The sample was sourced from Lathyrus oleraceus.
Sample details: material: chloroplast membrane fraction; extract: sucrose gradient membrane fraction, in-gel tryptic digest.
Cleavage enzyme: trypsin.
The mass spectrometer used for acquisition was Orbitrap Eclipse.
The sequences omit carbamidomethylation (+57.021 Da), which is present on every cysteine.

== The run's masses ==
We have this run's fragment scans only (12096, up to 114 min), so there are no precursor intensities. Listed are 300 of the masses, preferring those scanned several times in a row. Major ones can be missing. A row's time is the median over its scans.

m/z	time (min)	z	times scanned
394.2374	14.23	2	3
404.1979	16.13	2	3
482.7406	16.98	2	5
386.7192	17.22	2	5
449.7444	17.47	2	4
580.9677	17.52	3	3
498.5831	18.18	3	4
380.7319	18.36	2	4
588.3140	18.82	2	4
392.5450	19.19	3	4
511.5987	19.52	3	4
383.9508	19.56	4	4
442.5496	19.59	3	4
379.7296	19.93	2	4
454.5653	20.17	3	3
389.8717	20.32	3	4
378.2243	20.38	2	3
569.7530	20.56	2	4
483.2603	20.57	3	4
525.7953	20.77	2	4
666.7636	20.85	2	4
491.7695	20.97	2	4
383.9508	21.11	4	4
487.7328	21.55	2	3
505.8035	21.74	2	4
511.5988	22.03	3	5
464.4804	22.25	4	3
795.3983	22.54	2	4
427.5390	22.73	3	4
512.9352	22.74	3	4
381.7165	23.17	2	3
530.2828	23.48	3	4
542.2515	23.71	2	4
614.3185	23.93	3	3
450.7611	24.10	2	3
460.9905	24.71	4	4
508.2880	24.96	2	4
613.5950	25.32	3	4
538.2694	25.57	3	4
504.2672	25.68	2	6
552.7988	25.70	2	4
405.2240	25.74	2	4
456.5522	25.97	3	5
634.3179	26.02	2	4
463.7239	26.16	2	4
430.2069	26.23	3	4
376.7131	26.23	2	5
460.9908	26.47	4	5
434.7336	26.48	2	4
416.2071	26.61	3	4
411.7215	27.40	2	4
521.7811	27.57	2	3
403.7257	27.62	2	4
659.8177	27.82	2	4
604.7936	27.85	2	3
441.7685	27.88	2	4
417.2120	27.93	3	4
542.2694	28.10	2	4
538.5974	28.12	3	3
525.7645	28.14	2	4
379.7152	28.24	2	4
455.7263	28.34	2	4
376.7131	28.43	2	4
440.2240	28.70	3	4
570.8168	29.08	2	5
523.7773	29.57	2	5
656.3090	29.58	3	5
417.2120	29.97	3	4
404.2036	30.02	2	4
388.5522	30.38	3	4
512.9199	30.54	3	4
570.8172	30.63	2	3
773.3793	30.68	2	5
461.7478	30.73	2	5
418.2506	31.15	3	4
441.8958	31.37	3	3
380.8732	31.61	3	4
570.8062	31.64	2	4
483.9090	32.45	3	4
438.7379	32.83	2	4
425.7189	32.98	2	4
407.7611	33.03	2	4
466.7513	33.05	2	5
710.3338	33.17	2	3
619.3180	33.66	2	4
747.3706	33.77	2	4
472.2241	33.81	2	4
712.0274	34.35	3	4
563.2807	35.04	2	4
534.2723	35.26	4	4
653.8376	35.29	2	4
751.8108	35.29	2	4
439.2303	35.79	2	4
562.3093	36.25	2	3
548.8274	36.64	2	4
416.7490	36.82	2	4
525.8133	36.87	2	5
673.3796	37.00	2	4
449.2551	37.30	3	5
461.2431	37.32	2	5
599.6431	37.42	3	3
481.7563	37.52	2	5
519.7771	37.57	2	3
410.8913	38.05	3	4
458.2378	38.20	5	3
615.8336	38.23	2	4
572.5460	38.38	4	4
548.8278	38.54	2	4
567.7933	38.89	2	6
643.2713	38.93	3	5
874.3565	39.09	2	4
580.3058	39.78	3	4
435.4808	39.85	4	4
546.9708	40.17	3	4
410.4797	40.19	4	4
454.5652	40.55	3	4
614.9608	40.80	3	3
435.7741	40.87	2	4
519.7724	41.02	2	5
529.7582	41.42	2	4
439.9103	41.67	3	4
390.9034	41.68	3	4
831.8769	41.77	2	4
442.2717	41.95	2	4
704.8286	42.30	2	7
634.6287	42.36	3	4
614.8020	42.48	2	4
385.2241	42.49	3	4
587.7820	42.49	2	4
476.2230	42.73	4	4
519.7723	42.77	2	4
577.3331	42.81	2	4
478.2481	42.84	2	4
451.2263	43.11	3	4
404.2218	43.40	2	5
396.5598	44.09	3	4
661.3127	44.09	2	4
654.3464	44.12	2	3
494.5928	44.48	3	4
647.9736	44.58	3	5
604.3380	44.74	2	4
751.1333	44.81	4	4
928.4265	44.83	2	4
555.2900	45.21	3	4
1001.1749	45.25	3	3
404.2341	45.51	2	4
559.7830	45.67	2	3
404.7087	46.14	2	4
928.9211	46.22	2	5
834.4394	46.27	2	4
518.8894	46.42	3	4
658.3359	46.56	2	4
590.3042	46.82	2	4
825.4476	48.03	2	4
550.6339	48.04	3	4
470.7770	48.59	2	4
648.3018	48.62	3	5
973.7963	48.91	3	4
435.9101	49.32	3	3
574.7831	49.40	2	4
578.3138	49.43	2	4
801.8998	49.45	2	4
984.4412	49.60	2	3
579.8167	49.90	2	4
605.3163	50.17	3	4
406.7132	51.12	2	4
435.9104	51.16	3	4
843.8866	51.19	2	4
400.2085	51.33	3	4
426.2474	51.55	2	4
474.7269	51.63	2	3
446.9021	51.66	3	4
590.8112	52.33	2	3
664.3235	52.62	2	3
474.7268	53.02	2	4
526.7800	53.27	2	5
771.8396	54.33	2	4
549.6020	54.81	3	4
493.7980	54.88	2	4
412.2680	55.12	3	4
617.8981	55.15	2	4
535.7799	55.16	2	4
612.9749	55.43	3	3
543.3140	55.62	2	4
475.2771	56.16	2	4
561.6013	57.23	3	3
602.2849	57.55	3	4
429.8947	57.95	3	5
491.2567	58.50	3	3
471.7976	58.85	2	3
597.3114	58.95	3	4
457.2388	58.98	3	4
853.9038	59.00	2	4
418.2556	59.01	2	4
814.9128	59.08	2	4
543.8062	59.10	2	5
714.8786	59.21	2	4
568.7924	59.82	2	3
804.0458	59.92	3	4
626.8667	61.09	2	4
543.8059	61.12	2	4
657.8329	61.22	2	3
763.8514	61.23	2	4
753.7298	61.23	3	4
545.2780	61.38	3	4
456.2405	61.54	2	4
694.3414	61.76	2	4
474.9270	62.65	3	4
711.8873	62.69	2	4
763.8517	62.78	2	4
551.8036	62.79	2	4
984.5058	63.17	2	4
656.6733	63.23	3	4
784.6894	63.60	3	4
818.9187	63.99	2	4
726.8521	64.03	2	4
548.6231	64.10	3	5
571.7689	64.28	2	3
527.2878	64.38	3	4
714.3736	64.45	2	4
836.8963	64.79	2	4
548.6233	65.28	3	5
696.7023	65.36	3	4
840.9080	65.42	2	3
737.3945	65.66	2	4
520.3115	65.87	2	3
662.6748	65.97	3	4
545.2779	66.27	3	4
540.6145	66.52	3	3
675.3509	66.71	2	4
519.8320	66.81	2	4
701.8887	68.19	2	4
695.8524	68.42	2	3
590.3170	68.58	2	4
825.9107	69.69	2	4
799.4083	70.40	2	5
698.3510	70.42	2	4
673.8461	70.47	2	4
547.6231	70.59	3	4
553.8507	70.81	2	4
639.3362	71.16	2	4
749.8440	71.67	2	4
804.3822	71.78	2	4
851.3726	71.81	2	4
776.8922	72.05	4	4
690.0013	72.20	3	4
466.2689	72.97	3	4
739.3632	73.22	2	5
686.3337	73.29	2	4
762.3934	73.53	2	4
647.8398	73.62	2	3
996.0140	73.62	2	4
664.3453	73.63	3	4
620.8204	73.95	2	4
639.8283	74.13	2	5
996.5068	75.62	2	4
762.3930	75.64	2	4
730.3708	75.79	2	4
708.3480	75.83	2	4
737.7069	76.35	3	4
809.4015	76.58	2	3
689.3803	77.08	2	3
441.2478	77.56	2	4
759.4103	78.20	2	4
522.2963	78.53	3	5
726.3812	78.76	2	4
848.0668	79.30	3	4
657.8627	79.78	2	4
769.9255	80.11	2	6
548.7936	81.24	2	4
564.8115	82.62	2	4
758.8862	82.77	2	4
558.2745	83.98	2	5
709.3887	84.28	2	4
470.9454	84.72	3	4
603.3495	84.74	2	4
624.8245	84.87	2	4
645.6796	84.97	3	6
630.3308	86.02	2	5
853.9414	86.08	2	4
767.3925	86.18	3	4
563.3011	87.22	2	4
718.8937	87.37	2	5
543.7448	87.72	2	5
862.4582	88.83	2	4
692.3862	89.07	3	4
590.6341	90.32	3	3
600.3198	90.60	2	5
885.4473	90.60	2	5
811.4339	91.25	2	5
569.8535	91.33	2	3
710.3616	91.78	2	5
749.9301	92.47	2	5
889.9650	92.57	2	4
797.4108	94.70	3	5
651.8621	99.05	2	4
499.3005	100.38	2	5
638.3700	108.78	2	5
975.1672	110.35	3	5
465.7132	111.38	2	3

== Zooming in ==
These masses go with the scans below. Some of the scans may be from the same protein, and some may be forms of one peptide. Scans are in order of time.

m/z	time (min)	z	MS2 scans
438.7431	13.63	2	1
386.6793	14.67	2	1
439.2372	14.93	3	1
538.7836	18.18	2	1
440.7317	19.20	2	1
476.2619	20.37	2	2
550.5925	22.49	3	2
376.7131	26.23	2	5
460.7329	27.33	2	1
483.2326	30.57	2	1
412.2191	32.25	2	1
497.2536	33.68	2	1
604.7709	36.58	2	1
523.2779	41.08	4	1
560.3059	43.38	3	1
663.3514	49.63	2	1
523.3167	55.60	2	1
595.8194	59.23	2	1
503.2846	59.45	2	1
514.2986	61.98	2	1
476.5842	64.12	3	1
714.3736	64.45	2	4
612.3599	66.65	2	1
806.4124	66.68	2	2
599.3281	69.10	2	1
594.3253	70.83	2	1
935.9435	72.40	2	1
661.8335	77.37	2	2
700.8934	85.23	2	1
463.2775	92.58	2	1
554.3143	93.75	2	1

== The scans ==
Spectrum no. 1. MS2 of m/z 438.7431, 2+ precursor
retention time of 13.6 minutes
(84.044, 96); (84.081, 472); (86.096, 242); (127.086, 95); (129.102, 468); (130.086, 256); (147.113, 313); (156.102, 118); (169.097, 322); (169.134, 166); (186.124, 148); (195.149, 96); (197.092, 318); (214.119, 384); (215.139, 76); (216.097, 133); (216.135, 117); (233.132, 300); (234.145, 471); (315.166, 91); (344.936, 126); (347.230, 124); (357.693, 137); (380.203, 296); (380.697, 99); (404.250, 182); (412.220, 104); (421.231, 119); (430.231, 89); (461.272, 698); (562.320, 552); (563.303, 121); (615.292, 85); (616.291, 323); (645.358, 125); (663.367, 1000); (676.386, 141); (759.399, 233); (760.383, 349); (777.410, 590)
Rank 1: VNTTGGLSK - very strong
Source protein: Long chain acyl-CoA synthetase 9 (KIW84_061175, A0A9D5A3T3)
Peak labels: K-NH3 immonium = 84.081, L/I immonium = 86.096, y1-H2O = 129.102, y1-NH3 = 130.086, y1 = 147.113, a2 = 186.124, b2-NH3 = 197.092, b2 = 214.119, internal NT = 216.097, y2-H2O = 216.135, y2 = 234.145, b3 = 315.166, y3 = 347.230, y8-H2O 2+ = 380.203, y8-NH3 2+ = 380.697, y4 = 404.250, precursor-NH3 2+ = 430.231, y5 = 461.272, y6 = 562.320, y7-H2O = 645.358, y7 = 663.367, y8-H2O = 759.399, y8-NH3 = 760.383, y8 = 777.410

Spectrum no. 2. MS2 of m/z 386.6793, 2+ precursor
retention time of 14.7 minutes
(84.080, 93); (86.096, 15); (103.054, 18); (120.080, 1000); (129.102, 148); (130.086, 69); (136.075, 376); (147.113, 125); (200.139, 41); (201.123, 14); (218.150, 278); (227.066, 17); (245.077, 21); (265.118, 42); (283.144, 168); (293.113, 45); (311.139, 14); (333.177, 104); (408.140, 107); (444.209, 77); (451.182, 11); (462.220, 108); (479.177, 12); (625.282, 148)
Rank 1: none found

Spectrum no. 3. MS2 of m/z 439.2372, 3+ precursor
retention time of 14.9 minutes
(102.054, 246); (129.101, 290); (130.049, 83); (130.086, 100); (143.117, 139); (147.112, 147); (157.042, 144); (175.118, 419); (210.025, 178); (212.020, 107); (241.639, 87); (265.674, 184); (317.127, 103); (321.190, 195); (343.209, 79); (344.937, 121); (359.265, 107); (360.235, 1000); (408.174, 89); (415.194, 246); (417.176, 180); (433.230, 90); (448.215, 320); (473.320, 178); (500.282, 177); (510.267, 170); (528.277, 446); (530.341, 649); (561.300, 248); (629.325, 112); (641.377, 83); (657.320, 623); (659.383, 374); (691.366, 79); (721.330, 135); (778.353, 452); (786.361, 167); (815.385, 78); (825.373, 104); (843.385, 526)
Rank 1: EREIEEGIGKR - very strong
Source protein: Large ribosomal subunit protein uL29c (KIW84_071468, A0A9D4ZW27)
Peak labels: a1 = 102.054, y1 = 175.118, y5 2+ = 265.674, y6-H2O 2+ = 321.190, y3-NH3 = 343.209, y3 = 360.235, b3 = 415.194, precursor-H2O 3+ = 433.230, y4 = 473.320, a4 = 500.282, b4-H2O = 510.267, b4 = 528.277, y5 = 530.341, a5 = 629.325, y6-H2O = 641.377, b5 = 657.320, y6 = 659.383, b6 = 786.361, a7 = 815.385, b7-H2O = 825.373, b7 = 843.385

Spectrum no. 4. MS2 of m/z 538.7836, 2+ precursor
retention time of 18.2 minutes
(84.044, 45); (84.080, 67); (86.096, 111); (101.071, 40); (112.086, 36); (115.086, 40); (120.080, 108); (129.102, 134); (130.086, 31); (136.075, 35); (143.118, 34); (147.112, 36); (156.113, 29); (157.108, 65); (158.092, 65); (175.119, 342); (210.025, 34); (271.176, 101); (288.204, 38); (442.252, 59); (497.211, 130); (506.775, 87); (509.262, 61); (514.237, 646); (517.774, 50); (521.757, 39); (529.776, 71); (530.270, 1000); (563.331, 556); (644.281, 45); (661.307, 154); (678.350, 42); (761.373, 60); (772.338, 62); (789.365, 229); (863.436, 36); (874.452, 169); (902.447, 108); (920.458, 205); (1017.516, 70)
Rank 1: RGGQDFQIR - very strong
Source protein: PDZ domain-containing protein (KIW84_075429, A0A9D4VWN6)
Peak labels: Q-NH3 immonium = 84.044, L/I immonium = 86.096, Q immonium = 101.071, R-NH3 immonium = 112.086, F immonium = 120.080, y1-H2O = 157.108, y1-NH3 = 158.092, y1 = 175.119, y2-NH3 = 271.176, y2 = 288.204, b5-NH3 = 497.211, b5 = 514.237, precursor-H2O 2+ = 529.776, precursor-NH3 2+ = 530.270, y4 = 563.331, b6-NH3 = 644.281, b6 = 661.307, y5 = 678.350, a7 = 761.373, b7-NH3 = 772.338, b7 = 789.365, y7 = 863.436, a8 = 874.452, b8 = 902.447, y8 = 920.458

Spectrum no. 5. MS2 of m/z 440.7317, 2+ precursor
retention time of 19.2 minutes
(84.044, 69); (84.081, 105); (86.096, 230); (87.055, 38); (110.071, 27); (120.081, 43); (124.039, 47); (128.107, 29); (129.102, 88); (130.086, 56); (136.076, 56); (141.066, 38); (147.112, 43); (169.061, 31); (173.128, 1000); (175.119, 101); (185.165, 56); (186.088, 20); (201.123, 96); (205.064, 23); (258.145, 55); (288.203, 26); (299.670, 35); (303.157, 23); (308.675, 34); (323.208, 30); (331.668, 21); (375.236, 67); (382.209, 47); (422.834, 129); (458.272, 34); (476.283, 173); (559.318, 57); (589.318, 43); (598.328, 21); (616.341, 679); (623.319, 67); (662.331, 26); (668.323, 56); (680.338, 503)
Rank 1: SLGM[Oxidation]TSIR - very strong
Source protein: Uncharacterized protein (KIW84_011416, A0A9D5GUX1)
Peak labels: L/I immonium = 86.096, a2 = 173.128, y1 = 175.119, b2 = 201.123, internal GM[Oxidation] = 205.064, b3 = 258.145, y2 = 288.203, y5-H2O 2+ = 303.157, y6-H2O 2+ = 331.668, y3 = 375.236, y4-H2O = 458.272, y4 = 476.283, y5-CH4SO = 559.318, y6-CH4SO = 616.341, y5 = 623.319, y6-H2O = 662.331, y6 = 680.338

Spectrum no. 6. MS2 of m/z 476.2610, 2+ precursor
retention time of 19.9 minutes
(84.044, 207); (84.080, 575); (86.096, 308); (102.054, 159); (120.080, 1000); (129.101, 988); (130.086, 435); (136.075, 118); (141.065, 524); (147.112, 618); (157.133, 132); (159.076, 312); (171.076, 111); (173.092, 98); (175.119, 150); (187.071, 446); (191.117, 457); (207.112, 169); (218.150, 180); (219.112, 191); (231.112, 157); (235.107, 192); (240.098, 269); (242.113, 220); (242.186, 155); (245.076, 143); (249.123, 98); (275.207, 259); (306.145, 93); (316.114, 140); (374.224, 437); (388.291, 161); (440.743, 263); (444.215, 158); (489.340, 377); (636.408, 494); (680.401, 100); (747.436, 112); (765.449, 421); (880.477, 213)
Rank 1: ADEFTLKK - very strong
Source protein: protein disulfide-isomerase (KIW84_064444, A0A9D4WBQ9)
Peak labels: E-H2O immonium = 84.044, K-NH3 immonium = 84.080, L/I immonium = 86.096, E immonium = 102.054, F immonium = 120.080, y1-H2O = 129.101, y1-NH3 = 130.086, y1 = 147.112, a2 = 159.076, b2 = 187.071, internal FT-H2O = 231.112, internal LK = 242.186, internal DE = 245.076, internal FT = 249.123, y2 = 275.207, b3 = 316.114, y6-H2O 2+ = 374.224, y3 = 388.291, y7 2+ = 440.743, y4 = 489.340, y5 = 636.408, y6-H2O = 747.436, y6 = 765.449, y7 = 880.477

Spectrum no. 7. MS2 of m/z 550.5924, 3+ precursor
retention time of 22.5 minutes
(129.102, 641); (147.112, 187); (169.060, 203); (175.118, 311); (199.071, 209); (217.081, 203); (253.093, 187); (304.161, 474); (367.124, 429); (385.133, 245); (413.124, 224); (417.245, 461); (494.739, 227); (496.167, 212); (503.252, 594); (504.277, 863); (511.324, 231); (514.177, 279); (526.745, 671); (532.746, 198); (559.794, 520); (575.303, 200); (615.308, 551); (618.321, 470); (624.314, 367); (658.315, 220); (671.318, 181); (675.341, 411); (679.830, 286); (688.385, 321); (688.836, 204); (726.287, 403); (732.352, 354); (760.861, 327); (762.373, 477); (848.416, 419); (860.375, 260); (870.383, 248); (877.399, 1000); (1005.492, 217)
Rank 1: EGSEELKDSGNSLER - very strong
Source protein: DNA-binding protein PD2 (O04697)
Peak labels: b2-H2O = 169.060, y1 = 175.118, internal SE-H2O = 199.071, internal SE = 217.081, y2 = 304.161, b4-H2O = 385.133, y3 = 417.245, y9-NH3 2+ = 494.739, y9 2+ = 503.252, y4 = 504.277, b5-H2O = 514.177, y10 2+ = 559.794, y11-H2O 2+ = 615.308, y5 = 618.321, y11 2+ = 624.314, y6-NH3 = 658.315, y6 = 675.341, y12-H2O 2+ = 679.830, y12 2+ = 688.836, y13 2+ = 732.352, y14 2+ = 760.861, y7 = 762.373, y8-NH3 = 860.375, b8-H2O = 870.383, y8 = 877.399, y9 = 1005.492

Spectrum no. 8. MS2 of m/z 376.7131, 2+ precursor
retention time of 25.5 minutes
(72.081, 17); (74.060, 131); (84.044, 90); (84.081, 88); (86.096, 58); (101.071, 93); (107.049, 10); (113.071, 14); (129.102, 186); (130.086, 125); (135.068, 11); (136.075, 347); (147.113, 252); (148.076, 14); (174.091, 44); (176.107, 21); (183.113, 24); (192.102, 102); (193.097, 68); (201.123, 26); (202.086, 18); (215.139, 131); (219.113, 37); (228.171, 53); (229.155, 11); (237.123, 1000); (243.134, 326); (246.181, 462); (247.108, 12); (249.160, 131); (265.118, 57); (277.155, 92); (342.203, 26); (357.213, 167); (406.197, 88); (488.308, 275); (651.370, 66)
Rank 1: unknown

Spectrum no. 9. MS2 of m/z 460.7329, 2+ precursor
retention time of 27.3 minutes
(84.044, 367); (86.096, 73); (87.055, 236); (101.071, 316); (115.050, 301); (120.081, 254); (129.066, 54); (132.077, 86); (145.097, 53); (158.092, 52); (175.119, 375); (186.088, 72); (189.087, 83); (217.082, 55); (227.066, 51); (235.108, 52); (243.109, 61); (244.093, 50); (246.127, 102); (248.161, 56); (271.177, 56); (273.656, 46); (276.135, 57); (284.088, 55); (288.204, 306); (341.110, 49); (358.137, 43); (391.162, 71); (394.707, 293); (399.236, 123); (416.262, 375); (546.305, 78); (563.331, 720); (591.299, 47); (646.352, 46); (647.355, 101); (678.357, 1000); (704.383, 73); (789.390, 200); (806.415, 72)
Against scan 4, this peptide measures about 156.10 Da lighter. Shared peaks include that scan's y1, y2, y4 and y5. Moved by the same mass: that scan's b5 to 358.137 (b4 here).
Rank 1: GGQDFQIR - very strong
Source protein: PDZ domain-containing protein (KIW84_075429, A0A9D4VWN6)
Peak labels: Q-NH3 immonium = 84.044, L/I immonium = 86.096, a2 = 87.055, Q immonium = 101.071, b2 = 115.050, F immonium = 120.081, y1-NH3 = 158.092, y1 = 175.119, internal GQ = 186.088, b3 = 243.109, internal QD = 244.093, y2-NH3 = 271.177, y4-NH3 2+ = 273.656, internal FQ = 276.135, y2 = 288.204, b4-NH3 = 341.110, b4 = 358.137, internal QDF = 391.162, y6-H2O 2+ = 394.707, y3-NH3 = 399.236, y3 = 416.262, y4-NH3 = 546.305, y4 = 563.331, y5 = 678.357, y6-NH3 = 789.390, y6 = 806.415

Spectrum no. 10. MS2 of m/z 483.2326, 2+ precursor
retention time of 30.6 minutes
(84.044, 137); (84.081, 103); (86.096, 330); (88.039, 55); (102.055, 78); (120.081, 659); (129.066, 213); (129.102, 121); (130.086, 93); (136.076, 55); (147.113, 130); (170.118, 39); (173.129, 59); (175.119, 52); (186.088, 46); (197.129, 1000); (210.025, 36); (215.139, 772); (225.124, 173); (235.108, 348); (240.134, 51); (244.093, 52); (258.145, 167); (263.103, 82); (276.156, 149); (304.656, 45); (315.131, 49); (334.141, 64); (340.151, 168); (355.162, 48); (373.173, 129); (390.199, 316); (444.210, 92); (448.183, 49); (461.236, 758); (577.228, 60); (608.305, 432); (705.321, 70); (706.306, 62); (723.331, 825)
Rank 1: EIDFANEK - very strong
Source protein: Protein SUPPRESSOR OF QUENCHING 1 (KIW84_030628, A0A9D4XT53)
Peak labels: E-H2O immonium = 84.044, K-NH3 immonium = 84.081, L/I immonium = 86.096, D immonium = 88.039, a1 = 102.055, F immonium = 120.081, y1-H2O = 129.102, y1-NH3 = 130.086, y1 = 147.113, internal AN = 186.088, a2 = 215.139, b2-H2O = 225.124, internal DF-CO = 235.108, internal NE = 244.093, y2-H2O = 258.145, internal DF = 263.103, y2 = 276.156, y5 2+ = 304.656, internal ANE = 315.131, internal DFA = 334.141, b3-H2O = 340.151, y3-NH3 = 373.173, y3 = 390.199, y4-NH3 = 444.210, internal DFAN = 448.183, y4 = 461.236, y5 = 608.305, y6-H2O = 705.321, y6-NH3 = 706.306, y6 = 723.331

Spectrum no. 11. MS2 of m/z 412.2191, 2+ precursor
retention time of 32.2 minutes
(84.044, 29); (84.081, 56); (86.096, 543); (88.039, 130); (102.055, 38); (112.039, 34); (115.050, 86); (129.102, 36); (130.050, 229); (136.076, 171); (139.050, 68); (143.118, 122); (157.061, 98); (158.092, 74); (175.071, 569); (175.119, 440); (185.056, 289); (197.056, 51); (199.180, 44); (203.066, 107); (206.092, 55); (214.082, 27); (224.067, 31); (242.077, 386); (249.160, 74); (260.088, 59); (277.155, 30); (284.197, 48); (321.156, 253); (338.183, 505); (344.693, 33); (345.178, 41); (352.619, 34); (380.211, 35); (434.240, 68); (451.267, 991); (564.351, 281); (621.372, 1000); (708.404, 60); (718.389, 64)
Rank 1: DSGLIYR - very strong
Source protein: peptidylprolyl isomerase (KIW84_046351, A0A9D4XLM0)
Peak labels: L/I immonium = 86.096, a1 = 88.039, Y immonium = 136.076, y1-NH3 = 158.092, a2 = 175.071, y1 = 175.119, b2-H2O = 185.056, b2 = 203.066, b3-H2O = 242.077, internal IY-CO = 249.160, b3 = 260.088, internal IY = 277.155, internal GLI = 284.197, y2-NH3 = 321.156, y2 = 338.183, y3-NH3 = 434.240, y3 = 451.267, y4 = 564.351, y5 = 621.372, y6 = 708.404

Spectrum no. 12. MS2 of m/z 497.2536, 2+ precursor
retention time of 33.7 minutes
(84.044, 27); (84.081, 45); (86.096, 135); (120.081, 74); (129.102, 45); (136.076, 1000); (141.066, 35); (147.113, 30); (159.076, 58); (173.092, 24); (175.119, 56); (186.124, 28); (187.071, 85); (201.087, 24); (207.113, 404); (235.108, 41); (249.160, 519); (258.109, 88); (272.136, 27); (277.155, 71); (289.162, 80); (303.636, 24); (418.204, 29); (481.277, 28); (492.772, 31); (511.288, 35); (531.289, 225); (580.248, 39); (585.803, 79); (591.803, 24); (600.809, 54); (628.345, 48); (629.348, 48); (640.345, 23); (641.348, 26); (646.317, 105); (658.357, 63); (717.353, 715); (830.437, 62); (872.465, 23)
Rank 1: YIADLENR - very strong
Source protein: Protein SUPPRESSOR OF QUENCHING 1 (KIW84_030628, A0A9D4XT53)
Peak labels: E-H2O immonium = 84.044, L/I immonium = 86.096, Y immonium = 136.076, internal AD-CO = 159.076, y1 = 175.119, internal AD = 187.071, a2 = 249.160, y2-NH3 = 272.136, b2 = 277.155, y2 = 289.162, y3 = 418.204, y4 = 531.289, y5 = 646.317, y6 = 717.353, y7 = 830.437

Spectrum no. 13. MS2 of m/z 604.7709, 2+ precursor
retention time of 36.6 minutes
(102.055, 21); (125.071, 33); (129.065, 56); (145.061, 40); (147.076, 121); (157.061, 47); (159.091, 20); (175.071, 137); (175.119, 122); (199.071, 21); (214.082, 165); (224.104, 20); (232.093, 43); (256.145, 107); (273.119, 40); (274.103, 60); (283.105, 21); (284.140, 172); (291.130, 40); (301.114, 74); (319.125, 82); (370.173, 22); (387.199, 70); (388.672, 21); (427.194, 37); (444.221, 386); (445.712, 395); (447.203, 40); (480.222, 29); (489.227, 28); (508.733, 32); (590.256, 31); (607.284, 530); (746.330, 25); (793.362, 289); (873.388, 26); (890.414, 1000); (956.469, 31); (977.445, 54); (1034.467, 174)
Rank 1: not identified

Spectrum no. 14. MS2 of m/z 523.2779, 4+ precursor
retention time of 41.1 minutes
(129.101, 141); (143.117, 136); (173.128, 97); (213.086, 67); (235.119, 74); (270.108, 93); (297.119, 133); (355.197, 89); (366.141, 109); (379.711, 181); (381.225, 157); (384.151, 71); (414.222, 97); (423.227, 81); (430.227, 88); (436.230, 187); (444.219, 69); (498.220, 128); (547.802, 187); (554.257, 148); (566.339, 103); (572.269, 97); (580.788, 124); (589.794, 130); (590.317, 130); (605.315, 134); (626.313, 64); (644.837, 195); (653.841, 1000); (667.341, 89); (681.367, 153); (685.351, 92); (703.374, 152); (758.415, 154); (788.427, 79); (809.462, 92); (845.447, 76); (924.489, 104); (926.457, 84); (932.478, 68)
Rank 1: EGQSIGIVPDGIDKN[Deamidated]GKPHK - very strong
Source protein: Ferredoxin--NADP reductase, leaf isozyme, chloroplastic (PETH, P10933)
Peak labels: y1-H2O = 129.101, internal PD = 213.086, internal PH = 235.119, internal PDG = 270.108, b3-H2O = 297.119, y3 = 381.225, b4-H2O = 384.151, y12 3+ = 436.230, b5-NH3 = 498.220, y10 2+ = 547.802, b6-H2O = 554.257, y5 = 566.339, b6 = 572.269, y11 2+ = 605.315, internal PDGIDK = 626.313, y12-H2O 2+ = 644.837, y12 2+ = 653.841, b7-H2O = 667.341, y6 = 681.367, b7 = 685.351, y13 2+ = 703.374, y15 2+ = 788.427, y7 = 809.462, y8 = 924.489

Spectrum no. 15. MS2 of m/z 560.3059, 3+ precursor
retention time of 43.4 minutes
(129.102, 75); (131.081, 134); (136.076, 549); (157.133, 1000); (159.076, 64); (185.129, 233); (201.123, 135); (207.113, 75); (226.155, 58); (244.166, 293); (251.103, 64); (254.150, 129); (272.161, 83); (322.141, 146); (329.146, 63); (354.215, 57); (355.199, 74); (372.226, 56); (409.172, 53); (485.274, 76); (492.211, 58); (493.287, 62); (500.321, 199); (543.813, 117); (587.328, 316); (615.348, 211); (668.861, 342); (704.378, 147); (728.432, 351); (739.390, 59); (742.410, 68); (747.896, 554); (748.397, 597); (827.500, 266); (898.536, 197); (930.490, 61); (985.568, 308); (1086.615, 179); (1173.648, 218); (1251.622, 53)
Rank 1: ALSAYSTSAVIDKQPK - very strong
Source protein: LOW protein: ammonium transporter 1-like protein (KIW84_063833, A0A9D4WAY2)
Peak labels: y1-H2O = 129.102, internal SA-CO = 131.081, Y immonium = 136.076, a2 = 157.133, internal SA = 159.076, b2 = 185.129, internal LS = 201.123, y2-H2O = 226.155, y2 = 244.166, internal YS = 251.103, b3-H2O = 254.150, b3 = 272.161, internal SAY = 322.141, y3-H2O = 354.215, y3-NH3 = 355.199, y3 = 372.226, internal SAYS = 409.172, internal IDKQ = 485.274, y9 2+ = 493.287, y4 = 500.321, y10 2+ = 543.813, y11 2+ = 587.328, y5 = 615.348, y12 2+ = 668.861, y13 2+ = 704.378, y6 = 728.432, y14 2+ = 747.896, y14 2+ isotope = 748.397, y7 = 827.500, y8 = 898.536, y9 = 985.568, y10 = 1086.615, y11 = 1173.648

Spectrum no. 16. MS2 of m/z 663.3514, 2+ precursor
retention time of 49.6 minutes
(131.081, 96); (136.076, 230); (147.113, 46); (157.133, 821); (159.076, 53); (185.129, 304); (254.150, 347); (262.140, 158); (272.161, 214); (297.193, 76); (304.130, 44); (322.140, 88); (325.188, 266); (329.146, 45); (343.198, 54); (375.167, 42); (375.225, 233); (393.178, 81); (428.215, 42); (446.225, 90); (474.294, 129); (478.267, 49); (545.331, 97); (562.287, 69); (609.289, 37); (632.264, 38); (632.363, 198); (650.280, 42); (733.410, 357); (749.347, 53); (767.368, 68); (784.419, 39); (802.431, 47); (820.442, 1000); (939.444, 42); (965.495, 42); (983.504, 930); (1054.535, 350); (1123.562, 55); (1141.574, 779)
Compared with scan 15, the neutral mass is about 353.21 Da lighter. The peaks in common include scan 15's b2 and b3. Shifted by that mass: that scan's y4 to 147.113 (y1 here), y5 to 262.140 (y2 here), y6 to 375.225 (y3 here), y7 to 474.294 (y4 here), y8 to 545.331 (y5 here).
Rank 1: ALSAYSTSAVIDK - very strong
Source protein: LOW protein: ammonium transporter 1-like protein (KIW84_063833, A0A9D4WAY2)
Peak labels: internal SA-CO = 131.081, Y immonium = 136.076, y1 = 147.113, a2 = 157.133, internal SA = 159.076, b2 = 185.129, b3-H2O = 254.150, y2 = 262.140, b3 = 272.161, internal SAY-H2O = 304.130, internal SAY = 322.140, b4-H2O = 325.188, b4 = 343.198, y3 = 375.225, y4 = 474.294, y5 = 545.331, y11-H2O 2+ = 562.287, y6 = 632.363, y7 = 733.410, y8-H2O = 802.431, y8 = 820.442, y9-H2O = 965.495, y9 = 983.504, y10 = 1054.535, y11-H2O = 1123.562, y11 = 1141.574

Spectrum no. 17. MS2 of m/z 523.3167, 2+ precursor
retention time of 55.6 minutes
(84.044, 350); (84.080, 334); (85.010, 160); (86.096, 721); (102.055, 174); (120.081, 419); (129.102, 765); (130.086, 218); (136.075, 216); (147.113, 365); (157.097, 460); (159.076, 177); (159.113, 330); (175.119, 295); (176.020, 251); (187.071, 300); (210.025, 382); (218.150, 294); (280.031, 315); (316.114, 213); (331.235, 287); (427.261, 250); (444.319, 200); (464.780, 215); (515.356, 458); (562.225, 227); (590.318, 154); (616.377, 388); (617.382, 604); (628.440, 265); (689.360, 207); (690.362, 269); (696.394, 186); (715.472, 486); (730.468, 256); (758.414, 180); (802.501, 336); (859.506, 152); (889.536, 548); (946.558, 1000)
Rank 1: VGSSSLALLAK - very strong
Source protein: Protein translocase subunit SecA (KIW84_052581, A0A9D5AFF7)
Peak labels: K-NH3 immonium = 84.080, L/I immonium = 86.096, a2 = 129.102, y1-NH3 = 130.086, y1 = 147.113, b2 = 157.097, y2 = 218.150, y3 = 331.235, y4 = 444.319, y10-H2O 2+ = 464.780, y5 = 515.356, y6 = 628.440, y7 = 715.472, y8 = 802.501, y9 = 889.536, y10 = 946.558

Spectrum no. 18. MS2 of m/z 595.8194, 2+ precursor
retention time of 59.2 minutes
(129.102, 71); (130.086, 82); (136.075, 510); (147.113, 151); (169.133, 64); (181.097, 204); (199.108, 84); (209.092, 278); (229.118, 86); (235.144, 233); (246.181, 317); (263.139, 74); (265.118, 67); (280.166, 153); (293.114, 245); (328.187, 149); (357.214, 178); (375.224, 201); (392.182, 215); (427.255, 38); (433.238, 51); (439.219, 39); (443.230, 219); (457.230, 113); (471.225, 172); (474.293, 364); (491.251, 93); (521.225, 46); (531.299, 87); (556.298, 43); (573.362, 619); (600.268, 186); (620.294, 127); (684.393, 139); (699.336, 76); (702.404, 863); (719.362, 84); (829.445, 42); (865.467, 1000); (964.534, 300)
Rank 1: EPVYEVVEVK - very strong
Source protein: Magnesium transporter (KIW84_057140, A0A9D4X523)
Peak labels: y1-H2O = 129.102, y1-NH3 = 130.086, Y immonium = 136.075, y1 = 147.113, a2 = 199.108, b2-H2O = 209.092, internal EV = 229.118, internal VY-CO = 235.144, y2 = 246.181, internal VY = 263.139, internal YE-CO = 265.118, internal YE = 293.114, internal EVV = 328.187, y3-H2O = 357.214, y3 = 375.224, internal VYE = 392.182, internal VVEV = 427.255, y7 2+ = 433.238, internal EVVE = 457.230, b4-H2O = 471.225, y4 = 474.293, internal VYEV = 491.251, y9 2+ = 531.299, y5 = 573.362, b5-H2O = 600.268, y6-H2O = 684.393, b6-H2O = 699.336, y6 = 702.404, y7 = 865.467, y8 = 964.534

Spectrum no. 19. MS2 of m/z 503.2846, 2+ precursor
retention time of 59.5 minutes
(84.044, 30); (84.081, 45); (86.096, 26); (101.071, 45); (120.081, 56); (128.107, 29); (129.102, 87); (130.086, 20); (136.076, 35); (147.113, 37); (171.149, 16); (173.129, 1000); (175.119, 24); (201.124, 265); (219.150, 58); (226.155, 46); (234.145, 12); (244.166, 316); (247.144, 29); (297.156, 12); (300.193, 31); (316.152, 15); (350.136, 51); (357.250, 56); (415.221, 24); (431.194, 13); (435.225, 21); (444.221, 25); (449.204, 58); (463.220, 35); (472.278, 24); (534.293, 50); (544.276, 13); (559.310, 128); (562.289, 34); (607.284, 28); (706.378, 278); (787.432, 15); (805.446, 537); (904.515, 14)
Rank 1: TVVFSDLPK - very strong
Source protein: Acyl-activating enzyme 1 (KIW84_025464, A0A9D5BDN2)
Peak labels: K-NH3 immonium = 84.081, L/I immonium = 86.096, F immonium = 120.081, y1-H2O = 129.102, y1-NH3 = 130.086, y1 = 147.113, a2 = 173.129, b2 = 201.124, internal VF-CO = 219.150, y2-H2O = 226.155, y2 = 244.166, internal VF = 247.144, b3 = 300.193, internal SDL = 316.152, internal FSD = 350.136, y3 = 357.250, internal VFSD = 449.204, internal FSDL = 463.220, y4 = 472.278, b5 = 534.293, y5 = 559.310, y6 = 706.378, y7-H2O = 787.432, y7 = 805.446, y8 = 904.515

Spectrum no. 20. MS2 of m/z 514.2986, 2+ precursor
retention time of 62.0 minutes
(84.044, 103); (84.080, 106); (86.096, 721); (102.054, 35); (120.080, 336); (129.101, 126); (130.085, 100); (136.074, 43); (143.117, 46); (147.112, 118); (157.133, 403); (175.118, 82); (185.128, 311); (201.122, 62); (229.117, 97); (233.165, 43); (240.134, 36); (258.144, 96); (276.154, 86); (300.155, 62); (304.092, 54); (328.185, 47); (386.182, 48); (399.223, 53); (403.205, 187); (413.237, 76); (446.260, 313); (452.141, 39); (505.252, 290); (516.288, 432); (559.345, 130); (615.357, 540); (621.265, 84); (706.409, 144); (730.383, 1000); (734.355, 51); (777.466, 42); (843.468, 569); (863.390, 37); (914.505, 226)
Rank 1: LAIDVLNNR - very strong
Source protein: Protein SUPPRESSOR OF QUENCHING 1 (KIW84_030628, A0A9D4XT53)
Peak labels: L/I immonium = 86.096, a2 = 157.133, y1 = 175.118, b2 = 185.128, internal ID-CO = 201.122, internal ID = 229.117, internal AID = 300.155, internal IDV = 328.185, y3-NH3 = 386.182, internal AIDV = 399.223, y3 = 403.205, b4 = 413.237, y4 = 516.288, y5 = 615.357, y6 = 730.383, y7 = 843.468, y8 = 914.505

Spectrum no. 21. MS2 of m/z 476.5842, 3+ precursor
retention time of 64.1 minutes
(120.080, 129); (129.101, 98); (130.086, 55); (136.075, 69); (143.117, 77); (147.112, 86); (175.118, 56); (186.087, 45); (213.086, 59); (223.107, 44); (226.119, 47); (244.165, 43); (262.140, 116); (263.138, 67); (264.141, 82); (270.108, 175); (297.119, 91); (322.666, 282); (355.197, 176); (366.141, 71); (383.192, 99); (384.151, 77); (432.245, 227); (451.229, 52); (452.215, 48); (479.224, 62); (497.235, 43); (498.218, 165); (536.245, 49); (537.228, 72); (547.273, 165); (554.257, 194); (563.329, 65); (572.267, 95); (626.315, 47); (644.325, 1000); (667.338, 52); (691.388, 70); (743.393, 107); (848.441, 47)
Against scan 14, the neutral mass is about 662.35 Da lighter. The peaks in common include scan 14's b6. Moved by the same mass, divided by the ion's charge: that scan's y7 to 147.112 (y1 here), y8 to 262.140 (y2 here), y12 2+ to 322.666 (y6 2+ here).
Rank 1: EGQSIGIVPDGIDK - very strong
Source protein: Ferredoxin--NADP reductase, leaf isozyme, chloroplastic (PETH, P10933)
Peak labels: y1-H2O = 129.101, y1-NH3 = 130.086, y1 = 147.112, internal GQ = 186.087, internal PD = 213.086, y2 = 262.140, internal PDG = 270.108, b3-H2O = 297.119, y6 2+ = 322.666, internal PDGI = 383.192, b4-H2O = 384.151, y4 = 432.245, b5-H2O = 497.235, b5-NH3 = 498.218, y5 = 547.273, b6-H2O = 554.257, b6 = 572.267, y6-H2O = 626.315, y6 = 644.325, b7-H2O = 667.338, y7 = 743.393

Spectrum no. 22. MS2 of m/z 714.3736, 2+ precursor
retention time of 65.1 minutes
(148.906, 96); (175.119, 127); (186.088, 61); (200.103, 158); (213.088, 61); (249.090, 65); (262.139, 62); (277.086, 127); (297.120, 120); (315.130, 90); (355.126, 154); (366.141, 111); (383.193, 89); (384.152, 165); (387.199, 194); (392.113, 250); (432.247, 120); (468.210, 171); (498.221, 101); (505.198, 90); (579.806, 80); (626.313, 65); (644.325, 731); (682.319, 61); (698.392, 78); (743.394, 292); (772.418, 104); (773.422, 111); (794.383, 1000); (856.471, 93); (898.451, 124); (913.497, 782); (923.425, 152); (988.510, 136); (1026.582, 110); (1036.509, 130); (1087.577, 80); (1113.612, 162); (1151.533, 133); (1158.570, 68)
The same neutral mass as scan 21, at another charge. Recurring here: scan 21's y2, y4, y6 and y7.
Rank 1: EGQSIGIVPDGIDK - very strong
Source protein: Ferredoxin--NADP reductase, leaf isozyme, chloroplastic (PETH, P10933)
Peak labels: internal GQ = 186.088, internal PD = 213.088, y2 = 262.139, b3-H2O = 297.120, b3 = 315.130, internal PDGI = 383.193, b4-H2O = 384.152, y4 = 432.247, b5-NH3 = 498.221, y6-H2O = 626.313, y6 = 644.325, y7 = 743.394, y8 = 856.471, y9 = 913.497, y10 = 1026.582, y11 = 1113.612

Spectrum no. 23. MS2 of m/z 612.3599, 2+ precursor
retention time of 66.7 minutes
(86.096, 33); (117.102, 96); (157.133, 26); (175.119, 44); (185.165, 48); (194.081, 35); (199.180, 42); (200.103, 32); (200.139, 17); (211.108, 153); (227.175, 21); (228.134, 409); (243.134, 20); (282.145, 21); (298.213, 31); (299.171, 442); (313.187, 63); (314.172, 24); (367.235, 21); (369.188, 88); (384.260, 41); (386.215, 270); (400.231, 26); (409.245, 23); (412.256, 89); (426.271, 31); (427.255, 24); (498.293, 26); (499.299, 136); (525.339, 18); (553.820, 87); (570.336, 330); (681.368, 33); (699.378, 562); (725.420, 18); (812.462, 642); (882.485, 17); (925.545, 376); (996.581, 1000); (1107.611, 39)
Rank 1: VQALLEALPNR - very strong
Source protein: Magnesium transporter (KIW84_057140, A0A9D4X523)
Peak labels: L/I immonium = 86.096, y1 = 175.119, internal LL-CO = 199.180, internal QA = 200.103, a2 = 200.139, b2-NH3 = 211.108, internal LL = 227.175, b2 = 228.134, internal LE = 243.134, b3-NH3 = 282.145, internal ALL = 298.213, b3 = 299.171, internal QAL = 313.187, internal LEA = 314.172, y3-NH3 = 369.188, a4 = 384.260, y3 = 386.215, b4 = 412.256, internal QALL = 426.271, internal ALLE = 427.255, y4 = 499.299, b5 = 525.339, y10-H2O 2+ = 553.820, y5 = 570.336, y6-H2O = 681.368, y6 = 699.378, b7 = 725.420, y7 = 812.462, y8 = 925.545, y9 = 996.581, y10-NH3 = 1107.611

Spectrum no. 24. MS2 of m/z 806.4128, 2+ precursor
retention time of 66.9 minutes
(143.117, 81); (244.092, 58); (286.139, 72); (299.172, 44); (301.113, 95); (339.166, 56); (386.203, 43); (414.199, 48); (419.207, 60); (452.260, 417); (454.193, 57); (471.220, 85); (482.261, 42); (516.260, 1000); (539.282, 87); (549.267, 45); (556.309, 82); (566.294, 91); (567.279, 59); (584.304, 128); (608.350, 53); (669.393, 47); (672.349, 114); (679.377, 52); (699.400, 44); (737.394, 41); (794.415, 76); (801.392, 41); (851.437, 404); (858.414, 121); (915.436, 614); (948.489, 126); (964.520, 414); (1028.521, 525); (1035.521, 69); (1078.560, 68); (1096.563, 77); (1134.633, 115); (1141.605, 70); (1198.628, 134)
Rank 1: GLDQGILGGEGVPPM[Oxidation]R - very strong
Source protein: peptidylprolyl isomerase (KIW84_071420, A0A9D4ZT47)
Peak labels: a2 = 143.117, internal DQ = 244.092, b3 = 286.139, internal QGI = 299.172, internal DQG = 301.113, a4 = 386.203, b4 = 414.199, y3 = 419.207, y4-CH4SO = 452.260, b5-NH3 = 454.193, b5 = 471.220, y4 = 516.260, a6 = 556.309, b6-H2O = 566.294, b6-NH3 = 567.279, b6 = 584.304, y6-CH4SO = 608.350, y6 = 672.349, b7-H2O = 679.377, y7-CH4SO = 737.394, y8-CH4SO = 794.415, y7 = 801.392, y9-CH4SO = 851.437, y8 = 858.414, y9 = 915.436, y10-CH4SO = 964.520, y10 = 1028.521, b12-H2O = 1078.560, b12 = 1096.563, y12-CH4SO = 1134.633, y11 = 1141.605, y12 = 1198.628

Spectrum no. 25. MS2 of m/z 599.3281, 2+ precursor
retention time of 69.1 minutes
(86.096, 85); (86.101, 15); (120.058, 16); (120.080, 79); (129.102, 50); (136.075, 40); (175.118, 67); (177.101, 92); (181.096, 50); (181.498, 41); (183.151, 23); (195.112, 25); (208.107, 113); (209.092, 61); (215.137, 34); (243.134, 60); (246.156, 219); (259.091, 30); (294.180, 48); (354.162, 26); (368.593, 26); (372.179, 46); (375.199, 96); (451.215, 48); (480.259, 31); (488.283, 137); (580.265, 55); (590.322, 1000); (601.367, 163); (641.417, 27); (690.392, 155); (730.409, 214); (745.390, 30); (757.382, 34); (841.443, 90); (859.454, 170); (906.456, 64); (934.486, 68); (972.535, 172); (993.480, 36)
Rank 1: QPIEEILEAR - very strong
Source protein: Thiol-disulfide oxidoreductase DCC (KIW84_053328, A0A9D4WQ57)
Peak labels: L/I immonium = 86.096, y1 = 175.118, b2-H2O = 208.107, b2-NH3 = 209.092, internal IE-CO = 215.137, internal IE = 243.134, y2 = 246.156, internal EE = 259.091, internal IEE = 372.179, y3 = 375.199, b4-NH3 = 451.215, y4 = 488.283, b5-NH3 = 580.265, precursor-H2O 2+ = 590.322, y5 = 601.367, y6 = 730.409, y7-H2O = 841.443, y7 = 859.454, b8-H2O = 934.486, y8 = 972.535

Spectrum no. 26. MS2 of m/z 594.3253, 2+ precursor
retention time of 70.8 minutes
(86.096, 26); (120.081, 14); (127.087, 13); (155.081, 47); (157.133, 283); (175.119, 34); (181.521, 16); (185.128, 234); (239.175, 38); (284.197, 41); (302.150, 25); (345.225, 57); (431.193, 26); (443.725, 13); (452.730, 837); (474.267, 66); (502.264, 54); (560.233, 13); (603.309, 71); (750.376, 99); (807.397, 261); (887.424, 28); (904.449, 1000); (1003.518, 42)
Rank 1: ALVPGFEEGIR - very strong
Source protein: peptidylprolyl isomerase (KIW84_046351, A0A9D4XLM0)
Peak labels: L/I immonium = 86.096, F immonium = 120.081, internal PG-CO = 127.087, internal PG = 155.081, a2 = 157.133, y1 = 175.119, b2 = 185.128, b3 = 284.197, internal PGF = 302.150, y3 = 345.225, internal PGFE = 431.193, y8-H2O 2+ = 443.725, y8 2+ = 452.730, y4 = 474.267, y9 2+ = 502.264, internal PGFEE = 560.233, y5 = 603.309, y6 = 750.376, y7 = 807.397, y8-NH3 = 887.424, y8 = 904.449, y9 = 1003.518

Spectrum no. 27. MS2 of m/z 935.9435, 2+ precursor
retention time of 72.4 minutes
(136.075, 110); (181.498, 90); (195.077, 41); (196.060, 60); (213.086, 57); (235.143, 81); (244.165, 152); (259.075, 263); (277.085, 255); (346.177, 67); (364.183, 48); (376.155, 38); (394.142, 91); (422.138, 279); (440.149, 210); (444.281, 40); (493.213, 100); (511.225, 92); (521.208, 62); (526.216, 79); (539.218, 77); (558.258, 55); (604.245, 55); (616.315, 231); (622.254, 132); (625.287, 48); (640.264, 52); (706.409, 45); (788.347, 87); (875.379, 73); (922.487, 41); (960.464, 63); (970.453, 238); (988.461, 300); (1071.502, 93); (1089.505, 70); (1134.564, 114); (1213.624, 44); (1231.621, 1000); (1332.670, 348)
Rank 1: EM[Oxidation]YVTPPDTDVYSIPK - very strong
Source protein: Plastid transcriptionally active 6 (KIW84_052575, A0A9D5AFF5)
Peak labels: Y immonium = 136.075, b2-CH4SO = 213.086, y2 = 244.165, b2-H2O = 259.075, b2 = 277.085, internal YVT-H2O = 346.177, internal YVT = 364.183, b3-H2O = 422.138, b3 = 440.149, y4 = 444.281, a4 = 511.225, b4-H2O = 521.208, internal PPDTD = 526.216, b4 = 539.218, y11 2+ = 616.315, b5-H2O = 622.254, b5 = 640.264, y6 = 706.409, y8 = 922.487, y10 = 1134.564, y11 = 1231.621, y12 = 1332.670

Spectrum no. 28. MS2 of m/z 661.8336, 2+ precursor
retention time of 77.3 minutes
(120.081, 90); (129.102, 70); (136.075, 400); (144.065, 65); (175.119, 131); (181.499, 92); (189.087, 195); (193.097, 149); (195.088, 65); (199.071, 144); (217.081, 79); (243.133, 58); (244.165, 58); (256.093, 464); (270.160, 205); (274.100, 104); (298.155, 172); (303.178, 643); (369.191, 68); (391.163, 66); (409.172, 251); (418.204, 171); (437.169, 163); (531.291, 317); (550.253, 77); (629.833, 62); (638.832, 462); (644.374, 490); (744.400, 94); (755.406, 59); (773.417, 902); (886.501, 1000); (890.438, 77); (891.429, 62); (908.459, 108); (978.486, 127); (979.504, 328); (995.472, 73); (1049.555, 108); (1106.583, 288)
Rank 1: DTGYLEIIDQR - very strong
Source protein: PRA1 family protein (KIW84_056754, A0A9D5ALK2)
Peak labels: Y immonium = 136.075, y1 = 175.119, a2 = 189.087, b2-H2O = 199.071, b2 = 217.081, internal LE = 243.133, b3-H2O = 256.093, b3 = 274.100, y2 = 303.178, a4 = 409.172, y3 = 418.204, b4 = 437.169, y4 = 531.291, b5 = 550.253, y5 = 644.374, y6-H2O = 755.406, y6 = 773.417, y7 = 886.501, y8 = 1049.555, y9 = 1106.583

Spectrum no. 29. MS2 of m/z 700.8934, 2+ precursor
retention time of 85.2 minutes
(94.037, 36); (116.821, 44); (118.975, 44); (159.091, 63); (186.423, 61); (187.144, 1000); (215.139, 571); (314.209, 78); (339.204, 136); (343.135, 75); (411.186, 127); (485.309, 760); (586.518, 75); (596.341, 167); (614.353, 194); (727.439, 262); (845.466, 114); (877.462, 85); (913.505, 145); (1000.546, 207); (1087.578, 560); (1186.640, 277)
Rank 1: TLVSSWIEPLQK - very strong
Source protein: SAP domain-containing protein (KIW84_063823, A0A9D4WAX2)
Peak labels: W immonium = 159.091, a2 = 187.144, b2 = 215.139, b3 = 314.209, internal PLQ = 339.204, y4 = 485.309, y5-H2O = 596.341, y5 = 614.353, y6 = 727.439, y7 = 913.505, y8 = 1000.546, y9 = 1087.578, y10 = 1186.640

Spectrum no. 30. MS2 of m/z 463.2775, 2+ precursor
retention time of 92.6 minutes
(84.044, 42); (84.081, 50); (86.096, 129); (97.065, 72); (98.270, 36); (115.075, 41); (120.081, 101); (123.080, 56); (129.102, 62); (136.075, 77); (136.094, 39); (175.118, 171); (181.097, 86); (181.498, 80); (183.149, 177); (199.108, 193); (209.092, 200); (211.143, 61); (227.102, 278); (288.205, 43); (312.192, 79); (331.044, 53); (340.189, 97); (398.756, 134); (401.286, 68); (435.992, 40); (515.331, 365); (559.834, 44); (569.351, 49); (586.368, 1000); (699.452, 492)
Rank 1: EPLLGQLR - very strong
Source protein: 50S ribosomal protein L16, chloroplastic (KIW84_023222, A0A9D4VHK2)
Peak labels: E-H2O immonium = 84.044, L/I immonium = 86.096, y1 = 175.118, internal PL-CO = 183.149, a2 = 199.108, b2-H2O = 209.092, internal PL = 211.143, b2 = 227.102, y2 = 288.205, a3 = 312.192, b3 = 340.189, y7 2+ = 398.756, y5 = 586.368, y6 = 699.452

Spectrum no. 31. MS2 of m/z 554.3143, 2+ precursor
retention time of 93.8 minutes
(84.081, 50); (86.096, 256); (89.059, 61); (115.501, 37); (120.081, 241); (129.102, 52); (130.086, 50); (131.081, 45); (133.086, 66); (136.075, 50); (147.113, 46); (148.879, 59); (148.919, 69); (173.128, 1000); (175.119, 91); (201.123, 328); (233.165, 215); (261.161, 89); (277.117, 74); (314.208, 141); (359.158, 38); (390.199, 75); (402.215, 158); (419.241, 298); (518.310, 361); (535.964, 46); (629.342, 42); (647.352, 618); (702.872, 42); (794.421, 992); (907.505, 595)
Rank 1: SLLFEVPFR - very strong
Source protein: Protein SUPPRESSOR OF QUENCHING 1 (KIW84_030628, A0A9D4XT53)
Peak labels: L/I immonium = 86.096, F immonium = 120.081, a2 = 173.128, y1 = 175.119, b2 = 201.123, internal LF-CO = 233.165, internal LF = 261.161, internal FE = 277.117, b3 = 314.208, y3-NH3 = 402.215, y3 = 419.241, y4 = 518.310, y5-H2O = 629.342, y5 = 647.352, y6 = 794.421, y7 = 907.505

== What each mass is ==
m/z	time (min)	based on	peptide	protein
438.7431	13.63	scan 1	VNTTGGLSK	Long chain acyl-CoA synthetase 9 (A0A9D5A3T3)
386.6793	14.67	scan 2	unknown	-
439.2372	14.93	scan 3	EREIEEGIGKR	Large ribosomal subunit protein uL29c (A0A9D4ZW27)
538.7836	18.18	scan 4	RGGQDFQIR	PDZ domain-containing protein (A0A9D4VWN6)
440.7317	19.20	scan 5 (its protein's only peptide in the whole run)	SLGM[Oxidation]TSIR	Uncharacterized protein (A0A9D5GUX1) (rests on one peptide)
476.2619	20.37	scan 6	ADEFTLKK	protein disulfide-isomerase (A0A9D4WBQ9)
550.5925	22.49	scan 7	EGSEELKDSGNSLER	DNA-binding protein PD2 (O04697)
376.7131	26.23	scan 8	unknown	-
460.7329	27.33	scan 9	GGQDFQIR	PDZ domain-containing protein (A0A9D4VWN6)
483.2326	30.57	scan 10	EIDFANEK	Protein SUPPRESSOR OF QUENCHING 1 (A0A9D4XT53)
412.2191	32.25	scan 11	DSGLIYR	peptidylprolyl isomerase (A0A9D4XLM0)
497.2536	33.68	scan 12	YIADLENR	Protein SUPPRESSOR OF QUENCHING 1 (A0A9D4XT53)
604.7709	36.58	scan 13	unknown	-
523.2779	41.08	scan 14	EGQSIGIVPDGIDKN[Deamidated]GKPHK	PETH
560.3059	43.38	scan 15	ALSAYSTSAVIDKQPK	LOW protein: ammonium transporter 1-like protein (A0A9D4WAY2)
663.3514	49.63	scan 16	ALSAYSTSAVIDK	LOW protein: ammonium transporter 1-like protein (A0A9D4WAY2)
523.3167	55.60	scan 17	VGSSSLALLAK	Protein translocase subunit SecA (A0A9D5AFF7)
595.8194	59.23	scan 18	EPVYEVVEVK	Magnesium transporter (A0A9D4X523)
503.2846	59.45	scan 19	TVVFSDLPK	Acyl-activating enzyme 1 (A0A9D5BDN2)
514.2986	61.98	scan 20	LAIDVLNNR	Protein SUPPRESSOR OF QUENCHING 1 (A0A9D4XT53)
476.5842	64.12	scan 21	EGQSIGIVPDGIDK	PETH
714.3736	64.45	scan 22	EGQSIGIVPDGIDK	PETH
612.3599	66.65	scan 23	VQALLEALPNR	Magnesium transporter (A0A9D4X523)
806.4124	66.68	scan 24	GLDQGILGGEGVPPM[Oxidation]R	peptidylprolyl isomerase (A0A9D4ZT47)
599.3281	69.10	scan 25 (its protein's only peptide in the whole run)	QPIEEILEAR	Thiol-disulfide oxidoreductase DCC (A0A9D4WQ57) (rests on one peptide)
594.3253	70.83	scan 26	ALVPGFEEGIR	peptidylprolyl isomerase (A0A9D4XLM0)
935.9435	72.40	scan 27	EM[Oxidation]YVTPPDTDVYSIPK	Plastid transcriptionally active 6 (A0A9D5AFF5)
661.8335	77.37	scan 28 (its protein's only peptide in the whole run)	DTGYLEIIDQR	PRA1 family protein (A0A9D5ALK2) (rests on one peptide)
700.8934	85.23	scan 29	TLVSSWIEPLQK	SAP domain-containing protein (A0A9D4WAX2)
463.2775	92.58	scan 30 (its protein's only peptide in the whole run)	EPLLGQLR	50S ribosomal protein L16, chloroplastic (A0A9D4VHK2) (rests on one peptide)
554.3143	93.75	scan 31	SLLFEVPFR	Protein SUPPRESSOR OF QUENCHING 1 (A0A9D4XT53)

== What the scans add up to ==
- Scans 4 and 9: 2 peptides of PDZ domain-containing protein (KIW84_075429, A0A9D4VWN6). These scans cover residues 273-281 of its 448 residues.
- Scans 10, 12, 20 and 31: 4 peptides of Protein SUPPRESSOR OF QUENCHING 1 (KIW84_030628, A0A9D4XT53). These scans cover residues 410-417, 656-664, 733-740 and 1099-1107 of its 1139 residues.
- Scans 11 and 26: 2 peptides of peptidylprolyl isomerase (KIW84_046351, A0A9D4XLM0). These scans cover residues 132-138 and 186-196 of its 254 residues.
- Scans 14, 21 and 22: 2 peptides of Ferredoxin--NADP reductase, leaf isozyme, chloroplastic (PETH, P10933). These scans cover residues 118-137 of its 360 residues.
- Scans 15 and 16: 2 peptides of LOW protein: ammonium transporter 1-like protein (KIW84_063833, A0A9D4WAY2). These scans cover residues 201-216 of its 313 residues.
- Scans 18 and 23: 2 peptides of Magnesium transporter (KIW84_057140, A0A9D4X523). These scans cover residues 121-130 and 256-266 of its 453 residues.